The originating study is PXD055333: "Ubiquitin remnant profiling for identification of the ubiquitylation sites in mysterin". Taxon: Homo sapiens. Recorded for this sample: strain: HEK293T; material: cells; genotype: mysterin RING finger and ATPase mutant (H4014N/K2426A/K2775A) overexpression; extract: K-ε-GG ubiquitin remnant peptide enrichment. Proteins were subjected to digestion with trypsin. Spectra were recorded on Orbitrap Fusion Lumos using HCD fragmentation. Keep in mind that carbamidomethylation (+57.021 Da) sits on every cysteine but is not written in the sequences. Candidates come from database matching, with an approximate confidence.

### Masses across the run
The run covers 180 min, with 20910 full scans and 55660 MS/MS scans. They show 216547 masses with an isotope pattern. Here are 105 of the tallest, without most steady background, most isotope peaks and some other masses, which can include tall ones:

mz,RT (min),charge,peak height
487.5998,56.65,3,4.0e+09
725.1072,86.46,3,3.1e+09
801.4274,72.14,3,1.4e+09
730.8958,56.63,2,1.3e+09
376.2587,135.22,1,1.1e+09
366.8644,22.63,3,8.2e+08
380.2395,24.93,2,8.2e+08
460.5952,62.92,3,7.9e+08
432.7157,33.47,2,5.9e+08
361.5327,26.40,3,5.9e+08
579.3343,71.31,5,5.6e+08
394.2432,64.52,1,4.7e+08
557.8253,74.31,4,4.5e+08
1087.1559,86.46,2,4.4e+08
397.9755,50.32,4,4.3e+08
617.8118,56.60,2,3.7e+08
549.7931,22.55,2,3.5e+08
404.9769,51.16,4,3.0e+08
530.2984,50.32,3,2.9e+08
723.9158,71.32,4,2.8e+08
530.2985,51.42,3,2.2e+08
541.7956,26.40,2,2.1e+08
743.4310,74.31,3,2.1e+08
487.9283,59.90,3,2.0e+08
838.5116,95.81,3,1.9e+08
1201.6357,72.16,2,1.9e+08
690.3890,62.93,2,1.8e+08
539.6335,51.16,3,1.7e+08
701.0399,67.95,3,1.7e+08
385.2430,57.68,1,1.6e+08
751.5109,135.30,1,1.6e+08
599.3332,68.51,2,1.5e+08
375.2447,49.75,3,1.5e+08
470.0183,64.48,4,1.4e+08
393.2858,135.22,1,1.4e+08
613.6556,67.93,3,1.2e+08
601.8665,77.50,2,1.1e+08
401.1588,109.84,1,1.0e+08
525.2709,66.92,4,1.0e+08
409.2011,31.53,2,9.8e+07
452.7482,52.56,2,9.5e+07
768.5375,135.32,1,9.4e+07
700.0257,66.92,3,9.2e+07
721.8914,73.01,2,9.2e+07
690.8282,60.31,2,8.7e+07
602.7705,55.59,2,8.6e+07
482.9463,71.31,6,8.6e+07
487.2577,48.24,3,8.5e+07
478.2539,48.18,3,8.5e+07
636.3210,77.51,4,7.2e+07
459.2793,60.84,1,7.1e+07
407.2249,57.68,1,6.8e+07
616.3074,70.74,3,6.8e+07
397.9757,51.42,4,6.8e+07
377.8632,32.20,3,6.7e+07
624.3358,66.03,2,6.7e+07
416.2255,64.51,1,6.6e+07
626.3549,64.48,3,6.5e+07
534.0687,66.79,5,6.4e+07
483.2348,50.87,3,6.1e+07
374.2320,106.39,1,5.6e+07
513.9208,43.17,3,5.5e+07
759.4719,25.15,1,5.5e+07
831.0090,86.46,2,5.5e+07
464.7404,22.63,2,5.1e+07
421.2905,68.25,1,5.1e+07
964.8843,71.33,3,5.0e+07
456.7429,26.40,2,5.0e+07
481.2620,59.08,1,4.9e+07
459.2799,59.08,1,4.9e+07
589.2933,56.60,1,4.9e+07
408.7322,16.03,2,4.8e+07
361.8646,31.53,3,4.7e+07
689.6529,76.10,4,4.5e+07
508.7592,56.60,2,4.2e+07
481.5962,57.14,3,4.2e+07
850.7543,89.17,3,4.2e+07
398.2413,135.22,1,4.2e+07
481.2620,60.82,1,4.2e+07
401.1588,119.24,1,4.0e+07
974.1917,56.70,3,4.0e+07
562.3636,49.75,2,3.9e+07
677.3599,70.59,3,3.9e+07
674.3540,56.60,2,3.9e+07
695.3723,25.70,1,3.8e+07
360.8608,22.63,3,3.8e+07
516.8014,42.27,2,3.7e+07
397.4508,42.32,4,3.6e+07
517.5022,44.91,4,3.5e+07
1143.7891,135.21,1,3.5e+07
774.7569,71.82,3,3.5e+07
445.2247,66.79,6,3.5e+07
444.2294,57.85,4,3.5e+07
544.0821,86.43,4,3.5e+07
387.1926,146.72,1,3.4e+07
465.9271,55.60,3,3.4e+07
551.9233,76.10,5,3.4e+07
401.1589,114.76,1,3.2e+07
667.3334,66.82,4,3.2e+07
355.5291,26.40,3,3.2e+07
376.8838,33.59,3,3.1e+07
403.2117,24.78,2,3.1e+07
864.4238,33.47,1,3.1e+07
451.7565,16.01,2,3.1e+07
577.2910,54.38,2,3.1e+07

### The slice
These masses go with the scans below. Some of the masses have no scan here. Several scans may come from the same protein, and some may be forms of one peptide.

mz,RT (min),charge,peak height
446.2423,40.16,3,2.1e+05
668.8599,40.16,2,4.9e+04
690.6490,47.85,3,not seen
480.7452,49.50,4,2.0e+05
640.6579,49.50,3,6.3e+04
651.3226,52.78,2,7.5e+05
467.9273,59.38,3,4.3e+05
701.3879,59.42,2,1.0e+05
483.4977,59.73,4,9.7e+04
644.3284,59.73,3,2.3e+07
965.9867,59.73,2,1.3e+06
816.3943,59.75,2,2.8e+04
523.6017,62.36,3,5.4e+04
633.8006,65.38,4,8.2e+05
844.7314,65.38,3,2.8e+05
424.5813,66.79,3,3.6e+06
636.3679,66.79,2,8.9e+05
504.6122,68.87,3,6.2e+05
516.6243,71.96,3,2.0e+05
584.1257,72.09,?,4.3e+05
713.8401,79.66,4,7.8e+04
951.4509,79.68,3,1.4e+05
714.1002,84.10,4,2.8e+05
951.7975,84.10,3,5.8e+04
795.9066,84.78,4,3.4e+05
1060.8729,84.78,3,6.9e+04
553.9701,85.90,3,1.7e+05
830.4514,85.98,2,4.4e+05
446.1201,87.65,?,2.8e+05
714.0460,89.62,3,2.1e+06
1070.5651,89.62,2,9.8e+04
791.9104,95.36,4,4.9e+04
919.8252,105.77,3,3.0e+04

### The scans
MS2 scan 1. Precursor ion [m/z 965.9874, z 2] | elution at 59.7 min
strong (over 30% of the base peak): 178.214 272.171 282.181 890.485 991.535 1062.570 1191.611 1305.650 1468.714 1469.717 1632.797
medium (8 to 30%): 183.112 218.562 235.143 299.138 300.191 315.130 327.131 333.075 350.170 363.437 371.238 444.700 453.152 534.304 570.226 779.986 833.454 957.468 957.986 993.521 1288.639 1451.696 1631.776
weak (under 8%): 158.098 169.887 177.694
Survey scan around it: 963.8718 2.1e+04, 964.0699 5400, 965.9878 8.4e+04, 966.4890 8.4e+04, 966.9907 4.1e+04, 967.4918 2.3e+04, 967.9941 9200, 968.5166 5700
Peak labels:
y2 +PR: 272.171
y3 +V: 371.238
y4 +Y: 534.304
y6 +GK(+114.04): 833.454
y7 +G: 890.485
y8 +T: 991.535
y9 +A: 1062.570
y10 +E: 1191.611
y11 +N: 1305.650
y12 +Y: 1468.714
y13 +Y: 1631.776
b3 +ISV: 300.191
y11-NH3: 1288.639
y12-NH3: 1451.696
b2-H2O: 183.112
b3-H2O: 282.181
precursor-NH3++: 957.468
int YY-CO: 299.138
int NEA: 315.130
int YY: 327.131
int SVY: 350.170
y12 iso1: 1469.717
Possible peptides:
* ISVYYNEATGGK(+114.04)YVPR [99%]

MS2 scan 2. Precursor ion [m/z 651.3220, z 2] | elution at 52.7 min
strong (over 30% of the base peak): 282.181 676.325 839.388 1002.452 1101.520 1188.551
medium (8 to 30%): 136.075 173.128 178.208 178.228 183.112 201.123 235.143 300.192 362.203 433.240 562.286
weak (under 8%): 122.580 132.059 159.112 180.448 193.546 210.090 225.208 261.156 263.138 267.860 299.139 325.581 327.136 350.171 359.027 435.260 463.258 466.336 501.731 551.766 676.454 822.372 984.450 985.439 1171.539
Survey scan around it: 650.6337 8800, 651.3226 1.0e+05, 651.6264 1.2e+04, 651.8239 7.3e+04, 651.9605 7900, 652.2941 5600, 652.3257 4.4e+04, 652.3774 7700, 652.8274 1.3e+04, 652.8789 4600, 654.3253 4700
Against scan 1, the neutral mass is about 629.33 Da lighter. Shared peaks include scan 1's b3. Shifted by that mass: scan 1's y7 to 261.156 (y3 here), y8 to 362.203 (y4 here), y9 to 433.240 (y5 here), y10 to 562.286 (y6 here), y11 to 676.325 (y7 here).
Peak labels:
y3 +GGK: 261.156
y4 +T: 362.203
y5 +A: 433.240
y6 +E: 562.286
y7 +N: 676.325
y8 +Y: 839.388
y9 +Y: 1002.452
y9++: 501.731
y10 +V: 1101.520
y11 +S: 1188.551
b2 +IS: 201.123
b3 +V: 300.192
b4 +Y: 463.258
y9-H2O: 984.450
b2-H2O: 183.112
b3-H2O: 282.181
a2: 173.128
a4: 435.260
int VY-CO: 235.143
int VY: 263.138
int YY-CO: 299.139
int YY: 327.136
int SVY: 350.171
immonium Y: 136.075
Possible peptides:
* ISVYYNEATGGK [99%]

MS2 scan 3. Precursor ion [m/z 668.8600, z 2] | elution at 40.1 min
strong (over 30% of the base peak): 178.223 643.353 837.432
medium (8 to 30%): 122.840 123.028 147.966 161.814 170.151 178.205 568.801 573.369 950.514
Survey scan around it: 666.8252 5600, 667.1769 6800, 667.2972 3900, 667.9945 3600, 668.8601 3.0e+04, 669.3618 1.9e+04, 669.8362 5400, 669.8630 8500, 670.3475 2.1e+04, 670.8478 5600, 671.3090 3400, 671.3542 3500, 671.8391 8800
Peak labels:
y4: 643.353
y6 +GH: 837.432
y7 +L: 950.514
y8++ +W: 568.801
Possible peptides:
* TVWLGHPEK(+114.04)R [90%]

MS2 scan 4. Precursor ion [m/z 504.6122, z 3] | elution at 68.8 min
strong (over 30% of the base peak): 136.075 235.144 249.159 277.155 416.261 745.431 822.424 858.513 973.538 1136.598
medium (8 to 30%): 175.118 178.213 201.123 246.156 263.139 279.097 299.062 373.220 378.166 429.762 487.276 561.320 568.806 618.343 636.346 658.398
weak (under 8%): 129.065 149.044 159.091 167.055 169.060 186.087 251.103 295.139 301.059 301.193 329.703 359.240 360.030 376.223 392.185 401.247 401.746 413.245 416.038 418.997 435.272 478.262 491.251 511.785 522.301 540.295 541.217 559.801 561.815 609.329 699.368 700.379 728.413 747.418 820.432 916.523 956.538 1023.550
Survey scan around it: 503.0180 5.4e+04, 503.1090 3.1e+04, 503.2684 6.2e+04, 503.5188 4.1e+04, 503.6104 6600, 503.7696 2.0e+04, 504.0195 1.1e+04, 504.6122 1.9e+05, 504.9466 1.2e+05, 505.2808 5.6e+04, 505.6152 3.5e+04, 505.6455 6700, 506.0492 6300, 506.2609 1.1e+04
Peak labels:
y1 +R: 175.118
y2 +A: 246.156
y3 +L: 359.240
y4 +G: 416.261
y5 +K(+114.04): 658.398
y5++: 329.703
y6 +S: 745.431
y6++: 373.220
y7 +L: 858.513
y7++: 429.762
y8 +D: 973.538
y8++: 487.276
y9 +Y: 1136.598
y9++: 568.806
y10++ +V: 618.343
b2 +LY: 277.155
b3 +V: 376.223
y9-H2O++: 559.801
y10-H2O++: 609.329
a2: 249.159
int LS: 201.123
int YV-CO: 235.144
int YD-CO: 251.103
int YV: 263.139
int YD: 279.097
int VYD: 378.166
int VYDL: 491.251
immonium Y: 136.075
Possible peptides:
* LYVYDLSK(+114.04)GLAR [99%]

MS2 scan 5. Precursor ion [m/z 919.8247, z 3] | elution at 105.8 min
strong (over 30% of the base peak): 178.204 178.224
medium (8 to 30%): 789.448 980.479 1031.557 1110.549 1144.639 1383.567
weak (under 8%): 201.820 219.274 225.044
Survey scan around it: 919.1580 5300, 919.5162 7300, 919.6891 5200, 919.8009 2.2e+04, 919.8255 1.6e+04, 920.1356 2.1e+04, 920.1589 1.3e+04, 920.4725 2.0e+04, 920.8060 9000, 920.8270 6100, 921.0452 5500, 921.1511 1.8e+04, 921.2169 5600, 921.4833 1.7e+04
Peak labels:
y6: 789.448
y8 +NQ: 1031.557
y9 +L: 1144.639
b10: 1110.549
Possible peptides:
* PGLLLCEPTELYNILNQATK(+114.04)LSR [60%]

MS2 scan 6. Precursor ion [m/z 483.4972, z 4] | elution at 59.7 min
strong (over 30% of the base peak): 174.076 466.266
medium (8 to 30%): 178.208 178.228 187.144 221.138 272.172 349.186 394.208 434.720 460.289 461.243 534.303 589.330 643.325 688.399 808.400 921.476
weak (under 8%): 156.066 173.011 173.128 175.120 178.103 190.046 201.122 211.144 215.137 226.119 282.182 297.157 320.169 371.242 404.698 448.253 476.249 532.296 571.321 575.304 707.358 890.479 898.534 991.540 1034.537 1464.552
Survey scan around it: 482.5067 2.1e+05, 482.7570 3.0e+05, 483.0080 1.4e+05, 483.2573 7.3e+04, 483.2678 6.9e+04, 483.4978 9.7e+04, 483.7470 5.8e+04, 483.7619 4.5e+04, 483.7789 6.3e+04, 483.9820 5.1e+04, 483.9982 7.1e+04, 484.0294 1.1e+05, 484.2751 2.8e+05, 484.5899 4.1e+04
Same neutral mass as scan 1, in a different charge state and at about the same time. Shared peaks include scan 1's y2, y3, y4, y7 and y8.
Peak labels:
y1 +R: 175.120
y2 +P: 272.172
y3 +V: 371.242
y4 +Y: 534.303
y7 +GGK(+114.04): 890.479
y8 +T: 991.540
b2 +IS: 201.122
b3-H2O: 282.182
a2: 173.128
Possible peptides:
* ISVYYNEATGGK(+114.04)YVPR [90%]

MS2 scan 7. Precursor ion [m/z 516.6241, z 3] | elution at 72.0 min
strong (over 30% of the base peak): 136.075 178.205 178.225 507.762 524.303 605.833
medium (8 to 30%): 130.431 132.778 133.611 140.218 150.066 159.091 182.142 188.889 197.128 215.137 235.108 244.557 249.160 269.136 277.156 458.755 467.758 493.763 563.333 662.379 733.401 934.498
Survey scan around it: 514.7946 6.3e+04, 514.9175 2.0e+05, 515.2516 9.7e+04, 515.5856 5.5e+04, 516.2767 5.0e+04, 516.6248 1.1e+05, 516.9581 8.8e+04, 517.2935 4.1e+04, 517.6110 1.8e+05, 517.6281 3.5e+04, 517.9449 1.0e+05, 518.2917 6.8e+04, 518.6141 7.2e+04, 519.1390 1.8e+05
Peak labels:
y4: 563.333
y6 +EK(+114.04): 934.498
y6++: 467.758
y7++ +L: 524.303
y8++ +Y: 605.833
y9++ +L: 662.379
y6-H2O++: 458.755
a2: 197.128
int LY-CO: 249.160
int LY: 277.156
immonium Y: 136.075
Possible peptides:
* (-17.03)-QLLYLEK(+114.04)YRPK [80%]
* (-17.03)-QLLYLEKYRPK(+114.04) [20%]
The doubt is over which residue is modified.

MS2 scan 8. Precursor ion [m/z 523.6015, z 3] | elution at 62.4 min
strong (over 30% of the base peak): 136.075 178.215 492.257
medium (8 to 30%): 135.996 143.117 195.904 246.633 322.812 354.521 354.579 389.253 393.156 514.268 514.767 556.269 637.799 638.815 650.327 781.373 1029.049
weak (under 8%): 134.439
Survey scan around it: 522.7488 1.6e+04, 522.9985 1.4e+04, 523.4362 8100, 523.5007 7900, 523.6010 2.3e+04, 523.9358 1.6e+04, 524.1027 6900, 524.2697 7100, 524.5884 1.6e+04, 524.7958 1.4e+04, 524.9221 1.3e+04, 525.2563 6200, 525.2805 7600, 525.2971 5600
Peak labels:
y4: 492.257
y4++: 246.633
y6 +GT: 650.327
y7 +M: 781.373
immonium Y: 136.075
Possible peptides:
* VGFLK(+114.04)EMGTPGYR [90%]

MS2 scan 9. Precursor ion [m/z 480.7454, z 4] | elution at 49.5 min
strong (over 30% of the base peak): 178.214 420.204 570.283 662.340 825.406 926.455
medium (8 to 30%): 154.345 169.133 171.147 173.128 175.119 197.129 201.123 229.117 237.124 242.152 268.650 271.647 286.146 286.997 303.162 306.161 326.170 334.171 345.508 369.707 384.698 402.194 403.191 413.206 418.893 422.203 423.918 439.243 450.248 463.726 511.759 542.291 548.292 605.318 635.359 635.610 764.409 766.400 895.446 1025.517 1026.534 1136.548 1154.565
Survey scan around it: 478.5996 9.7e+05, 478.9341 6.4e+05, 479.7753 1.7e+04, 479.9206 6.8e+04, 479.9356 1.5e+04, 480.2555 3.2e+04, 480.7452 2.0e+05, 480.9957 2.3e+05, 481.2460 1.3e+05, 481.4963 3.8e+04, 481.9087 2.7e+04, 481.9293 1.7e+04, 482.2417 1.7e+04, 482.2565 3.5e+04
Peak labels:
y1 +R: 175.119
y2 +M: 306.161
y3 +N: 420.204
y4 +K(+114.04): 662.340
y5 +Y: 825.406
y5++: 413.206
y6 +T: 926.455
y6++: 463.726
y7 +V: 1025.517
y8 +E: 1154.565
b3 +MNR: 402.194
b5 +PA: 570.283
b6++ +P: 334.171
b7 +V: 766.400
b8 +E: 895.446
y8-H2O: 1136.548
a5: 542.291
int PV-CO: 169.133
int VT-CO: 173.128
int PV: 197.129
int VT: 201.123
int VE: 229.117
int PVE: 326.170
int NRPA: 439.243
Possible peptides:
* MNRPAPVEVTYK(+114.04)NMR [99%]

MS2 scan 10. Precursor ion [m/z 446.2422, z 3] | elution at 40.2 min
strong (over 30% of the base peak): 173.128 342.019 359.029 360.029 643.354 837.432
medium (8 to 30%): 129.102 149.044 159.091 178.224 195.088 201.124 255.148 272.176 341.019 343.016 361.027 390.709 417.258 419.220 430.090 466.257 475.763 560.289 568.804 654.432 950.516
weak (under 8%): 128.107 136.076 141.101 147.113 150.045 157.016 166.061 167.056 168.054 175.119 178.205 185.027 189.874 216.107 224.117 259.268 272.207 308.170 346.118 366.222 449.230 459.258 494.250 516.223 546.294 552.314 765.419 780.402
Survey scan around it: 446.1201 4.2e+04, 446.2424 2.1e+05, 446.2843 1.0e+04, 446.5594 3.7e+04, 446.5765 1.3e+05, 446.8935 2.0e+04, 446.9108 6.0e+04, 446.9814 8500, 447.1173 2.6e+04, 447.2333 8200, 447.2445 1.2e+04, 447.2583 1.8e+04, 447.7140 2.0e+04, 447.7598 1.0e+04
Same neutral mass as scan 3, in a different charge state and at about the same time. Recurring here: scan 3's y4, y6, y7 and y8++.
Peak labels:
y1 +R: 175.119
y2 +K(+114.04): 417.258
y3 +E: 546.294
y4 +P: 643.354
y5++ +H: 390.709
y6 +G: 837.432
y6++: 419.220
y7 +L: 950.516
y7++: 475.763
y8++ +W: 568.804
b2 +TV: 201.124
y8-NH3++: 560.289
a2: 173.128
int GH: 195.088
int LGH: 308.170
int WLGH: 494.250
immonium W: 159.091
Possible peptides:
* TVWLGHPEK(+114.04)R [99%]

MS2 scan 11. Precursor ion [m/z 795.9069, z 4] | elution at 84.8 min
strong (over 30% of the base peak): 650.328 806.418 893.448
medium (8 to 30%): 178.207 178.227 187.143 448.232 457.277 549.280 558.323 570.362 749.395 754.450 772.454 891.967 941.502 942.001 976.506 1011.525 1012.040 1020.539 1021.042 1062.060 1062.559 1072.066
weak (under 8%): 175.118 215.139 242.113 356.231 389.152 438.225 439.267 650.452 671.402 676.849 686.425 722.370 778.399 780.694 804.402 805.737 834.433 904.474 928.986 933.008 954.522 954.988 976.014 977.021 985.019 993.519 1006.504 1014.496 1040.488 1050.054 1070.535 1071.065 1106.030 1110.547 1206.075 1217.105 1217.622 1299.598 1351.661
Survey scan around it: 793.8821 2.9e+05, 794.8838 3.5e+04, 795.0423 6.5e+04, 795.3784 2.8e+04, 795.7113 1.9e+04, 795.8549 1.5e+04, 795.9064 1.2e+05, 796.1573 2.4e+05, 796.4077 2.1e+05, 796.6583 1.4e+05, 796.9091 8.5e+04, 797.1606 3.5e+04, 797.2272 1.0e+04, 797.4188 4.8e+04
Peak labels:
y1 +R: 175.118
y3 +CL: 448.232
y4 +T: 549.280
y5 +T: 650.328
y6 +V: 749.395
y7 +G: 806.418
y8 +S: 893.448
y9 +M(+15.99): 1040.488
y12 +SAT: 1299.598
y20++: 1106.030
b2 +TL: 215.139
b3 +K(+114.04): 457.277
b4 +L: 570.362
b5 +T: 671.402
b6 +T: 772.454
b15++: 891.967
b16++ +V: 941.502
b17++ +S: 985.019
b18++ +A: 1020.539
b19++ +T: 1071.065
y8-H2O++: 438.225
b3-H2O: 439.267
b6-H2O: 754.450
b17-H2O++: 976.014
b17-NH3++: 976.506
b18-H2O++: 1011.525
b19-H2O++: 1062.060
b19-NH3++: 1062.559
a2: 187.143
int LK(+114.04): 356.231
int K(+114.04)LTT: 558.323
b16++ iso1: 942.001
b18++ iso1: 1021.042
Possible peptides:
* TLK(+114.04)LTTPTYGDLNHLVSATM(+15.99)SGVTTCLR [99%]

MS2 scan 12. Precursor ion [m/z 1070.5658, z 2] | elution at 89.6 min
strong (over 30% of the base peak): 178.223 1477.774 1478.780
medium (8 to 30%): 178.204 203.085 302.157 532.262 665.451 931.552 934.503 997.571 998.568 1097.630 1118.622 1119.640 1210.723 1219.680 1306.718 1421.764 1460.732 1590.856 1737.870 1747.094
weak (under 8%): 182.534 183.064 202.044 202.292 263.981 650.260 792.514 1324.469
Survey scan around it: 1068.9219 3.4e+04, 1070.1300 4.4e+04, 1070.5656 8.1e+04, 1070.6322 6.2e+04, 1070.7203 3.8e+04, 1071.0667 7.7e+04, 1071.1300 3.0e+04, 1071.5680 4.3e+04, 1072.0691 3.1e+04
Peak labels:
y6: 934.503
y8 +AI: 1118.622
y9 +T: 1219.680
y10 +S: 1306.718
y12 +GN: 1477.774
y13 +I: 1590.856
b2 +MA: 203.085
b3 +V: 302.157
y12-NH3: 1460.732
b5-H2O: 532.262
y12 iso1: 1478.780
Possible peptides:
* MAVTFIGNSTAIQELFK(+114.04)R [90%]

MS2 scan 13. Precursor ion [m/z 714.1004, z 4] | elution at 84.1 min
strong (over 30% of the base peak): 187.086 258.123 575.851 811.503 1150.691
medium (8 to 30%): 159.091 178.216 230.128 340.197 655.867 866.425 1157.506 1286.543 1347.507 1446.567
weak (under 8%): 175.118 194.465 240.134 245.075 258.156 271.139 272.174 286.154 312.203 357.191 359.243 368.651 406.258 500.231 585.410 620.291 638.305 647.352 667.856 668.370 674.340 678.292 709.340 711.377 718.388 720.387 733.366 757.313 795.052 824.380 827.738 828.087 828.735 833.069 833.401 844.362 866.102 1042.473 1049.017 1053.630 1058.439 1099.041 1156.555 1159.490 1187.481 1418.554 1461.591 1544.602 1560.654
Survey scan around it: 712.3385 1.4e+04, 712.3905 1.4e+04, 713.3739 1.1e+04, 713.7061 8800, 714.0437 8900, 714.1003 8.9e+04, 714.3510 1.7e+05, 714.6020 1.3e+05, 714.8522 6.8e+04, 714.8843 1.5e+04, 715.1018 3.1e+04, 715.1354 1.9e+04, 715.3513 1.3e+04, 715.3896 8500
Peak labels:
y1 +R: 175.118
y3 +AI: 359.243
y5 +LL: 585.410
y7 +PE: 811.503
y7++: 406.258
y8 +K(+114.04): 1053.630
y9 +P: 1150.691
y9++: 575.851
y10++ +C: 655.867
y11++ +E: 720.387
y18++: 1099.041
y20+++ +WN: 833.069
y21+++ +V: 866.102
b2 +AW: 258.123
b3 +V: 357.191
y10-NH3++: 647.352
y11-H2O++: 711.377
a2: 230.128
int DE: 245.075
int WV: 286.154
int PK(+114.04)-CO: 312.203
int PK(+114.04): 340.197
int CPK(+114.04): 500.231
immonium W: 159.091
y20+++ iso1: 833.401
Possible peptides:
* AWVWNTHADFADECPK(+114.04)PELLAIR [99%]

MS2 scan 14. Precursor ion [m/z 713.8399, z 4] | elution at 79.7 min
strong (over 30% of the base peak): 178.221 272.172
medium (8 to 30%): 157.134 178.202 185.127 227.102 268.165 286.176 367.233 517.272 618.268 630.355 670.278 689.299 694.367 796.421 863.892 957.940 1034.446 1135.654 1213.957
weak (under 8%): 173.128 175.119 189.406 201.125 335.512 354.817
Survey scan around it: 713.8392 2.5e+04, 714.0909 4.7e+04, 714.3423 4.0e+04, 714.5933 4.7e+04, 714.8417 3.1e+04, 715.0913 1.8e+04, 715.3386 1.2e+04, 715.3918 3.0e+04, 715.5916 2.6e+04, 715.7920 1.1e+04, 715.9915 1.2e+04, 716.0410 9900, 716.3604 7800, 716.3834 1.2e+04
Peak labels:
y1 +R: 175.119
y2 +P: 272.172
y5 +ACD: 618.268
y6 +A: 689.299
y10++: 670.278
b2 +AL: 185.127
b3 +T: 286.176
b3-H2O: 268.165
b4-H2O: 367.233
a2: 157.134
int TV-CO: 173.128
int TV: 201.125
int PE: 227.102
Possible peptides:
* ALTVPELTQQVFDAK(+114.04)NM(+15.99)M(+15.99)AACDPR [90%]

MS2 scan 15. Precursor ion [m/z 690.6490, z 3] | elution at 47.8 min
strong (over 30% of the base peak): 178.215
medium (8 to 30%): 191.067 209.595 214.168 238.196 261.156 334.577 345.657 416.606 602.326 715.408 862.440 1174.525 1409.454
Peak labels:
y2 +NK: 261.156
y5 +NVQ: 602.326
y6 +L: 715.408
y7 +M(+15.99): 862.440
Possible peptides:
* MSM(+15.99)K(+114.04)EVDEQM(+15.99)LNVQNK [40%]
* M(+15.99)SMK(+114.04)EVDEQM(+15.99)LNVQNK [35%]
* M(+15.99)SM(+15.99)K(+114.04)EVDEQMLNVQNK [10%]
The doubt is over which residue is modified.

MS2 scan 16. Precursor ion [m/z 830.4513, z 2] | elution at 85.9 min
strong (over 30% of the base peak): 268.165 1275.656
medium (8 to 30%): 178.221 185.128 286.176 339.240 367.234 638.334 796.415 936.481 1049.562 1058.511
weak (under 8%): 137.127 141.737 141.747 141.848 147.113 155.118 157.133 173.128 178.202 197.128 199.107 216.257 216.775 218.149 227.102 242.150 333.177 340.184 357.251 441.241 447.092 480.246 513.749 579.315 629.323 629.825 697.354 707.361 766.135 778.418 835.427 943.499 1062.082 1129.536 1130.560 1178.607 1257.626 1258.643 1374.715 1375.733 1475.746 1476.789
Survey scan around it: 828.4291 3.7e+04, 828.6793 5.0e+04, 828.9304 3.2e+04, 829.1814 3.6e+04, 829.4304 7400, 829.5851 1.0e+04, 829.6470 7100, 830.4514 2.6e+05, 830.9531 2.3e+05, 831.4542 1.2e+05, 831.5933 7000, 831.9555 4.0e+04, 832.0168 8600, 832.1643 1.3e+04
Peak labels:
y1 +K: 147.113
y2 +A: 218.149
y3 +D: 333.177
y4 +F: 480.246
y5 +V: 579.315
y6 +Q: 707.361
y7 +Q: 835.427
y8 +T: 936.481
y9 +L: 1049.562
y10 +E: 1178.607
y11 +P: 1275.656
y11++: 638.334
y12 +V: 1374.715
b2 +AL: 185.128
b3 +T: 286.176
y11-H2O: 1257.626
y11-NH3: 1258.643
y11-H2O++: 629.323
y11-NH3++: 629.825
b3-H2O: 268.165
b4-H2O: 367.234
a2: 157.133
int VP: 197.128
int PE-CO: 199.107
int PE: 227.102
int PEL: 340.184
int PELTQQ: 697.354
Possible peptides:
* ALTVPELTQQVFDAK [99%]

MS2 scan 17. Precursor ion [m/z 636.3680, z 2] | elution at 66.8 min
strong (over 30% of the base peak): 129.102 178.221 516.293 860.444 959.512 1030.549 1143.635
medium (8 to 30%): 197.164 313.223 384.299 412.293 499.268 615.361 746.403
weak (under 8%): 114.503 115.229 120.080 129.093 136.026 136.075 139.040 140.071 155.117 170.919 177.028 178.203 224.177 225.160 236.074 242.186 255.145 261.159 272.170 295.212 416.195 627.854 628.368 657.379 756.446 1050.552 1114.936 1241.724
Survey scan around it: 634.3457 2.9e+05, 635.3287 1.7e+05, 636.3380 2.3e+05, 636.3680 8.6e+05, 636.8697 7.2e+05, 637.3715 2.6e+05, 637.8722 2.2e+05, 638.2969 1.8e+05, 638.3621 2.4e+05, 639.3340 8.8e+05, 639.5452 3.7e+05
Peak labels:
y2 +PR: 272.170
y4 +PF: 516.293
y5 +V: 615.361
y6 +M: 746.403
y7 +N: 860.444
y8 +V: 959.512
y9 +A: 1030.549
y10 +L: 1143.635
b2 +KL: 242.186
b3 +A: 313.223
b4 +V: 412.293
b6 +NM: 657.379
b7 +V: 756.446
y2-NH3: 255.145
y4-NH3: 499.268
b2-H2O: 224.177
b2-NH3: 225.160
b3-H2O: 295.212
a4: 384.299
precursor-NH3++: 627.854
int AVNM: 416.195
immonium F: 120.080
Possible peptides:
* KLAVNMVPFPR [99%]

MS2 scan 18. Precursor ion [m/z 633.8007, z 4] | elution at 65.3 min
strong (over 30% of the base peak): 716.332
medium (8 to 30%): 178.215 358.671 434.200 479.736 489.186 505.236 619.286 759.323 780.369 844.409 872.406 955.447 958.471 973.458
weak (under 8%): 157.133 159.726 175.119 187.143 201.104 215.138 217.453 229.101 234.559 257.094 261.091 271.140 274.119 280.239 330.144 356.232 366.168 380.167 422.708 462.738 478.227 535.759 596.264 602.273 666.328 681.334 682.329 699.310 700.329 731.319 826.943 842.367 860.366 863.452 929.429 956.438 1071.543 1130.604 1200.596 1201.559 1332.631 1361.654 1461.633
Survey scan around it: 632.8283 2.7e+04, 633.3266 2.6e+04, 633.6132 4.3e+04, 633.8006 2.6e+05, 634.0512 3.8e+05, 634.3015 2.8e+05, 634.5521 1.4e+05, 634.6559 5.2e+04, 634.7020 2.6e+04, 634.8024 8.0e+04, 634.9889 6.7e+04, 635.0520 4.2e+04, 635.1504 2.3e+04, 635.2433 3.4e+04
Peak labels:
y1 +R: 175.119
y4 +GSD: 434.200
y5 +A: 505.236
y6 +N: 619.286
y7 +P: 716.332
y7++: 358.671
y8 +K(+114.04): 958.471
y8++: 479.736
y9 +L: 1071.543
y10 +E: 1200.596
y11++ +M: 666.328
y13++ +PM: 780.369
b2 +IC: 274.119
b5 +ANH: 596.264
b6 +Y: 759.323
b6++: 380.167
b7 +I: 872.406
b8 +T: 973.458
b9++ +P: 535.759
b10 +M: 1201.559
b12 +ME: 1461.633
b12++: 731.319
b17+++: 700.329
y7-NH3: 699.310
b8-H2O: 955.447
b8-NH3: 956.438
b8-H2O++: 478.227
a7: 844.409
int IT-CO: 187.143
int PM-CO: 201.104
int IT: 215.138
int PM: 229.101
int ME: 261.091
int NAGS: 330.144
int PMME: 489.186
Possible peptides:
* ICANHYITPMMELK(+114.04)PNAGSDR [99%]

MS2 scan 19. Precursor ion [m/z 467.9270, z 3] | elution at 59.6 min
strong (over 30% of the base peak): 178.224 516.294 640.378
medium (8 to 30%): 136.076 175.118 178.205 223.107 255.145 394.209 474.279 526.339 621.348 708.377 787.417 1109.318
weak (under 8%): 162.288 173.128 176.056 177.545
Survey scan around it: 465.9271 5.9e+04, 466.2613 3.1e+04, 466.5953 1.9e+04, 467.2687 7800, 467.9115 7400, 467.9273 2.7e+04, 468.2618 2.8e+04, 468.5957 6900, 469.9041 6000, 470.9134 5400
Peak labels:
y1 +R: 175.118
y4 +PFP: 516.294
b4: 526.339
b5 +N: 640.378
b6 +M(+15.99): 787.417
b6++: 394.209
y2-NH3: 255.145
Possible peptides:
* K(+114.04)LAVNM(+15.99)VPFPR [99%]

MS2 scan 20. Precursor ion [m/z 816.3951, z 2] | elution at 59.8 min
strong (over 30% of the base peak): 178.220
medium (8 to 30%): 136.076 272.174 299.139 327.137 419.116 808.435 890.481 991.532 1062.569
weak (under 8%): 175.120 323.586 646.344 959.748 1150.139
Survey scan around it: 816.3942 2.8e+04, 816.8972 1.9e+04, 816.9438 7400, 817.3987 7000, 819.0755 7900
Relative to scan 6, the neutral mass is about 299.18 Da lighter. The two peak together, so the shorter may have broken off the longer in the ion source. The peaks in common include scan 6's y1, y2, y7 and y8.
Peak labels:
y1 +R: 175.120
y2 +P: 272.174
y7: 890.481
y8 +T: 991.532
y9 +A: 1062.569
b2 +YY: 327.137
a2: 299.139
immonium Y: 136.076
Possible peptides:
* YYNEATGGK(+114.04)YVPR [99%]

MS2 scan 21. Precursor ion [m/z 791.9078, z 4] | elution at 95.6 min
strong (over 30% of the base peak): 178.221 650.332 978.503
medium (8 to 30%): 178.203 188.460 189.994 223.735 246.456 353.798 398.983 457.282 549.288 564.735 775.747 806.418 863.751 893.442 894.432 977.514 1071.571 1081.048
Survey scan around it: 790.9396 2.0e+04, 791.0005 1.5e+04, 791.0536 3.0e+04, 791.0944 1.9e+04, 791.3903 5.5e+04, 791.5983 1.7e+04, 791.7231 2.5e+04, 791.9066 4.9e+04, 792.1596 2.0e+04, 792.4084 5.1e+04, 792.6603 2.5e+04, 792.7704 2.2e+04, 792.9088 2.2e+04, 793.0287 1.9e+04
Compared with scan 11, the neutral mass is about 16.00 Da lighter. Shared peaks include scan 11's b3, y4, y5, y7 and y8.
Peak labels:
y4: 549.288
y5 +T: 650.332
y7 +GV: 806.418
y8 +S: 893.442
b3 +TLK(+114.04): 457.282
Possible peptides:
* TLK(+114.04)LTTPTYGDLNHLVSATMSGVTTCLR [60%]

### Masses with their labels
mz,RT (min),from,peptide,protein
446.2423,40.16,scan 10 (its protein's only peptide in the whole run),TVWLGHPEK(+114.04)R,ATP9A (rests on one peptide)
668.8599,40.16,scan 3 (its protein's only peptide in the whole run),TVWLGHPEK(+114.04)R,ATP9A (rests on one peptide)
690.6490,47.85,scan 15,MSM(+15.99)K(+114.04)EVDEQM(+15.99)LNVQNK (site uncertain),TUBB (or a close relative)
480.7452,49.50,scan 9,MNRPAPVEVTYK(+114.04)NMR,PTP4A1
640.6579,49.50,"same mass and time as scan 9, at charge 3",MNRPAPVEVTYK(+114.04)NMR,PTP4A1
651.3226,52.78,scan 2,ISVYYNEATGGK,TUBB
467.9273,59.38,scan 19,K(+114.04)LAVNM(+15.99)VPFPR,TUBB (or a close relative)
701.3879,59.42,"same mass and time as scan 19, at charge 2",K(+114.04)LAVNM(+15.99)VPFPR,TUBB (or a close relative)
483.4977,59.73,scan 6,ISVYYNEATGGK(+114.04)YVPR,TUBB
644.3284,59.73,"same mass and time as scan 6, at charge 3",ISVYYNEATGGK(+114.04)YVPR,TUBB
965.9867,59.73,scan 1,ISVYYNEATGGK(+114.04)YVPR,TUBB
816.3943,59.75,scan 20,YYNEATGGK(+114.04)YVPR,TUBB (or a close relative)
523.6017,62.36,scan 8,VGFLK(+114.04)EMGTPGYR,RPL7L1
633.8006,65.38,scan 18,ICANHYITPMMELK(+114.04)PNAGSDR,RANBP1
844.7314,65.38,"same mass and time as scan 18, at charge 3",ICANHYITPMMELK(+114.04)PNAGSDR,RANBP1
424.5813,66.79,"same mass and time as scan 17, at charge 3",KLAVNMVPFPR,TUBB (or a close relative)
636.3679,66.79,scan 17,KLAVNMVPFPR,TUBB (or a close relative)
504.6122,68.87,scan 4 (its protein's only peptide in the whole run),LYVYDLSK(+114.04)GLAR,DESI1 (rests on one peptide)
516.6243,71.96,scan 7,(-17.03)-QLLYLEK(+114.04)YRPK (site uncertain),PTP4A1 (or a close relative)
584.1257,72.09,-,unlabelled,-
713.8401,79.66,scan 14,ALTVPELTQQVFDAK(+114.04)NM(+15.99)M(+15.99)AACDPR,TUBB
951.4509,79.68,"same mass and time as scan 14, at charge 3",ALTVPELTQQVFDAK(+114.04)NM(+15.99)M(+15.99)AACDPR,TUBB
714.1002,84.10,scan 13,AWVWNTHADFADECPK(+114.04)PELLAIR,RANBP1
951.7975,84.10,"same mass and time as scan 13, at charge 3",AWVWNTHADFADECPK(+114.04)PELLAIR,RANBP1
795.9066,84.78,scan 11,TLK(+114.04)LTTPTYGDLNHLVSATM(+15.99)SGVTTCLR,TUBB (or a close relative)
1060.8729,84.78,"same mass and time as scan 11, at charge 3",TLK(+114.04)LTTPTYGDLNHLVSATM(+15.99)SGVTTCLR,TUBB (or a close relative)
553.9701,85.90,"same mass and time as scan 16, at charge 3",ALTVPELTQQVFDAK,TUBB
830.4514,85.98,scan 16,ALTVPELTQQVFDAK,TUBB
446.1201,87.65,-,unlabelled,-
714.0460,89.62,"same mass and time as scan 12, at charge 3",MAVTFIGNSTAIQELFK(+114.04)R,TUBB
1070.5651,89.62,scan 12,MAVTFIGNSTAIQELFK(+114.04)R,TUBB
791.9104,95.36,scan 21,TLK(+114.04)LTTPTYGDLNHLVSATMSGVTTCLR (uncertain),"TUBB (or a close relative), if the peptide is right"
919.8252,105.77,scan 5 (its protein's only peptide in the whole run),PGLLLCEPTELYNILNQATK(+114.04)LSR (uncertain),"STYXL1, if the peptide is right (rests on one peptide)"

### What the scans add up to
- Scans 1, 2, 6, 11, 12, 14, 15, 16, 17, 19 and 20: 9 peptides of Tubulin beta chain (TUBB, P07437). These scans cover residues 47-62, 214-241, 252-262, 283-306, 321-336 and 363-380 of its 444 residues. 4 of the peptides could also come from a close relative. Scan 21 may belong here too.
- Scans 7 and 9: 2 peptides of Protein tyrosine phosphatase type IVA 1 (PTP4A1, Q93096). These scans cover residues 4-18 and 145-155 of its 173 residues. 1 of the peptides could also come from a close relative.
- Scans 13 and 18: 2 peptides of Ran-specific GTPase-activating protein (RANBP1, P43487). These scans cover residues 98-141 of its 201 residues.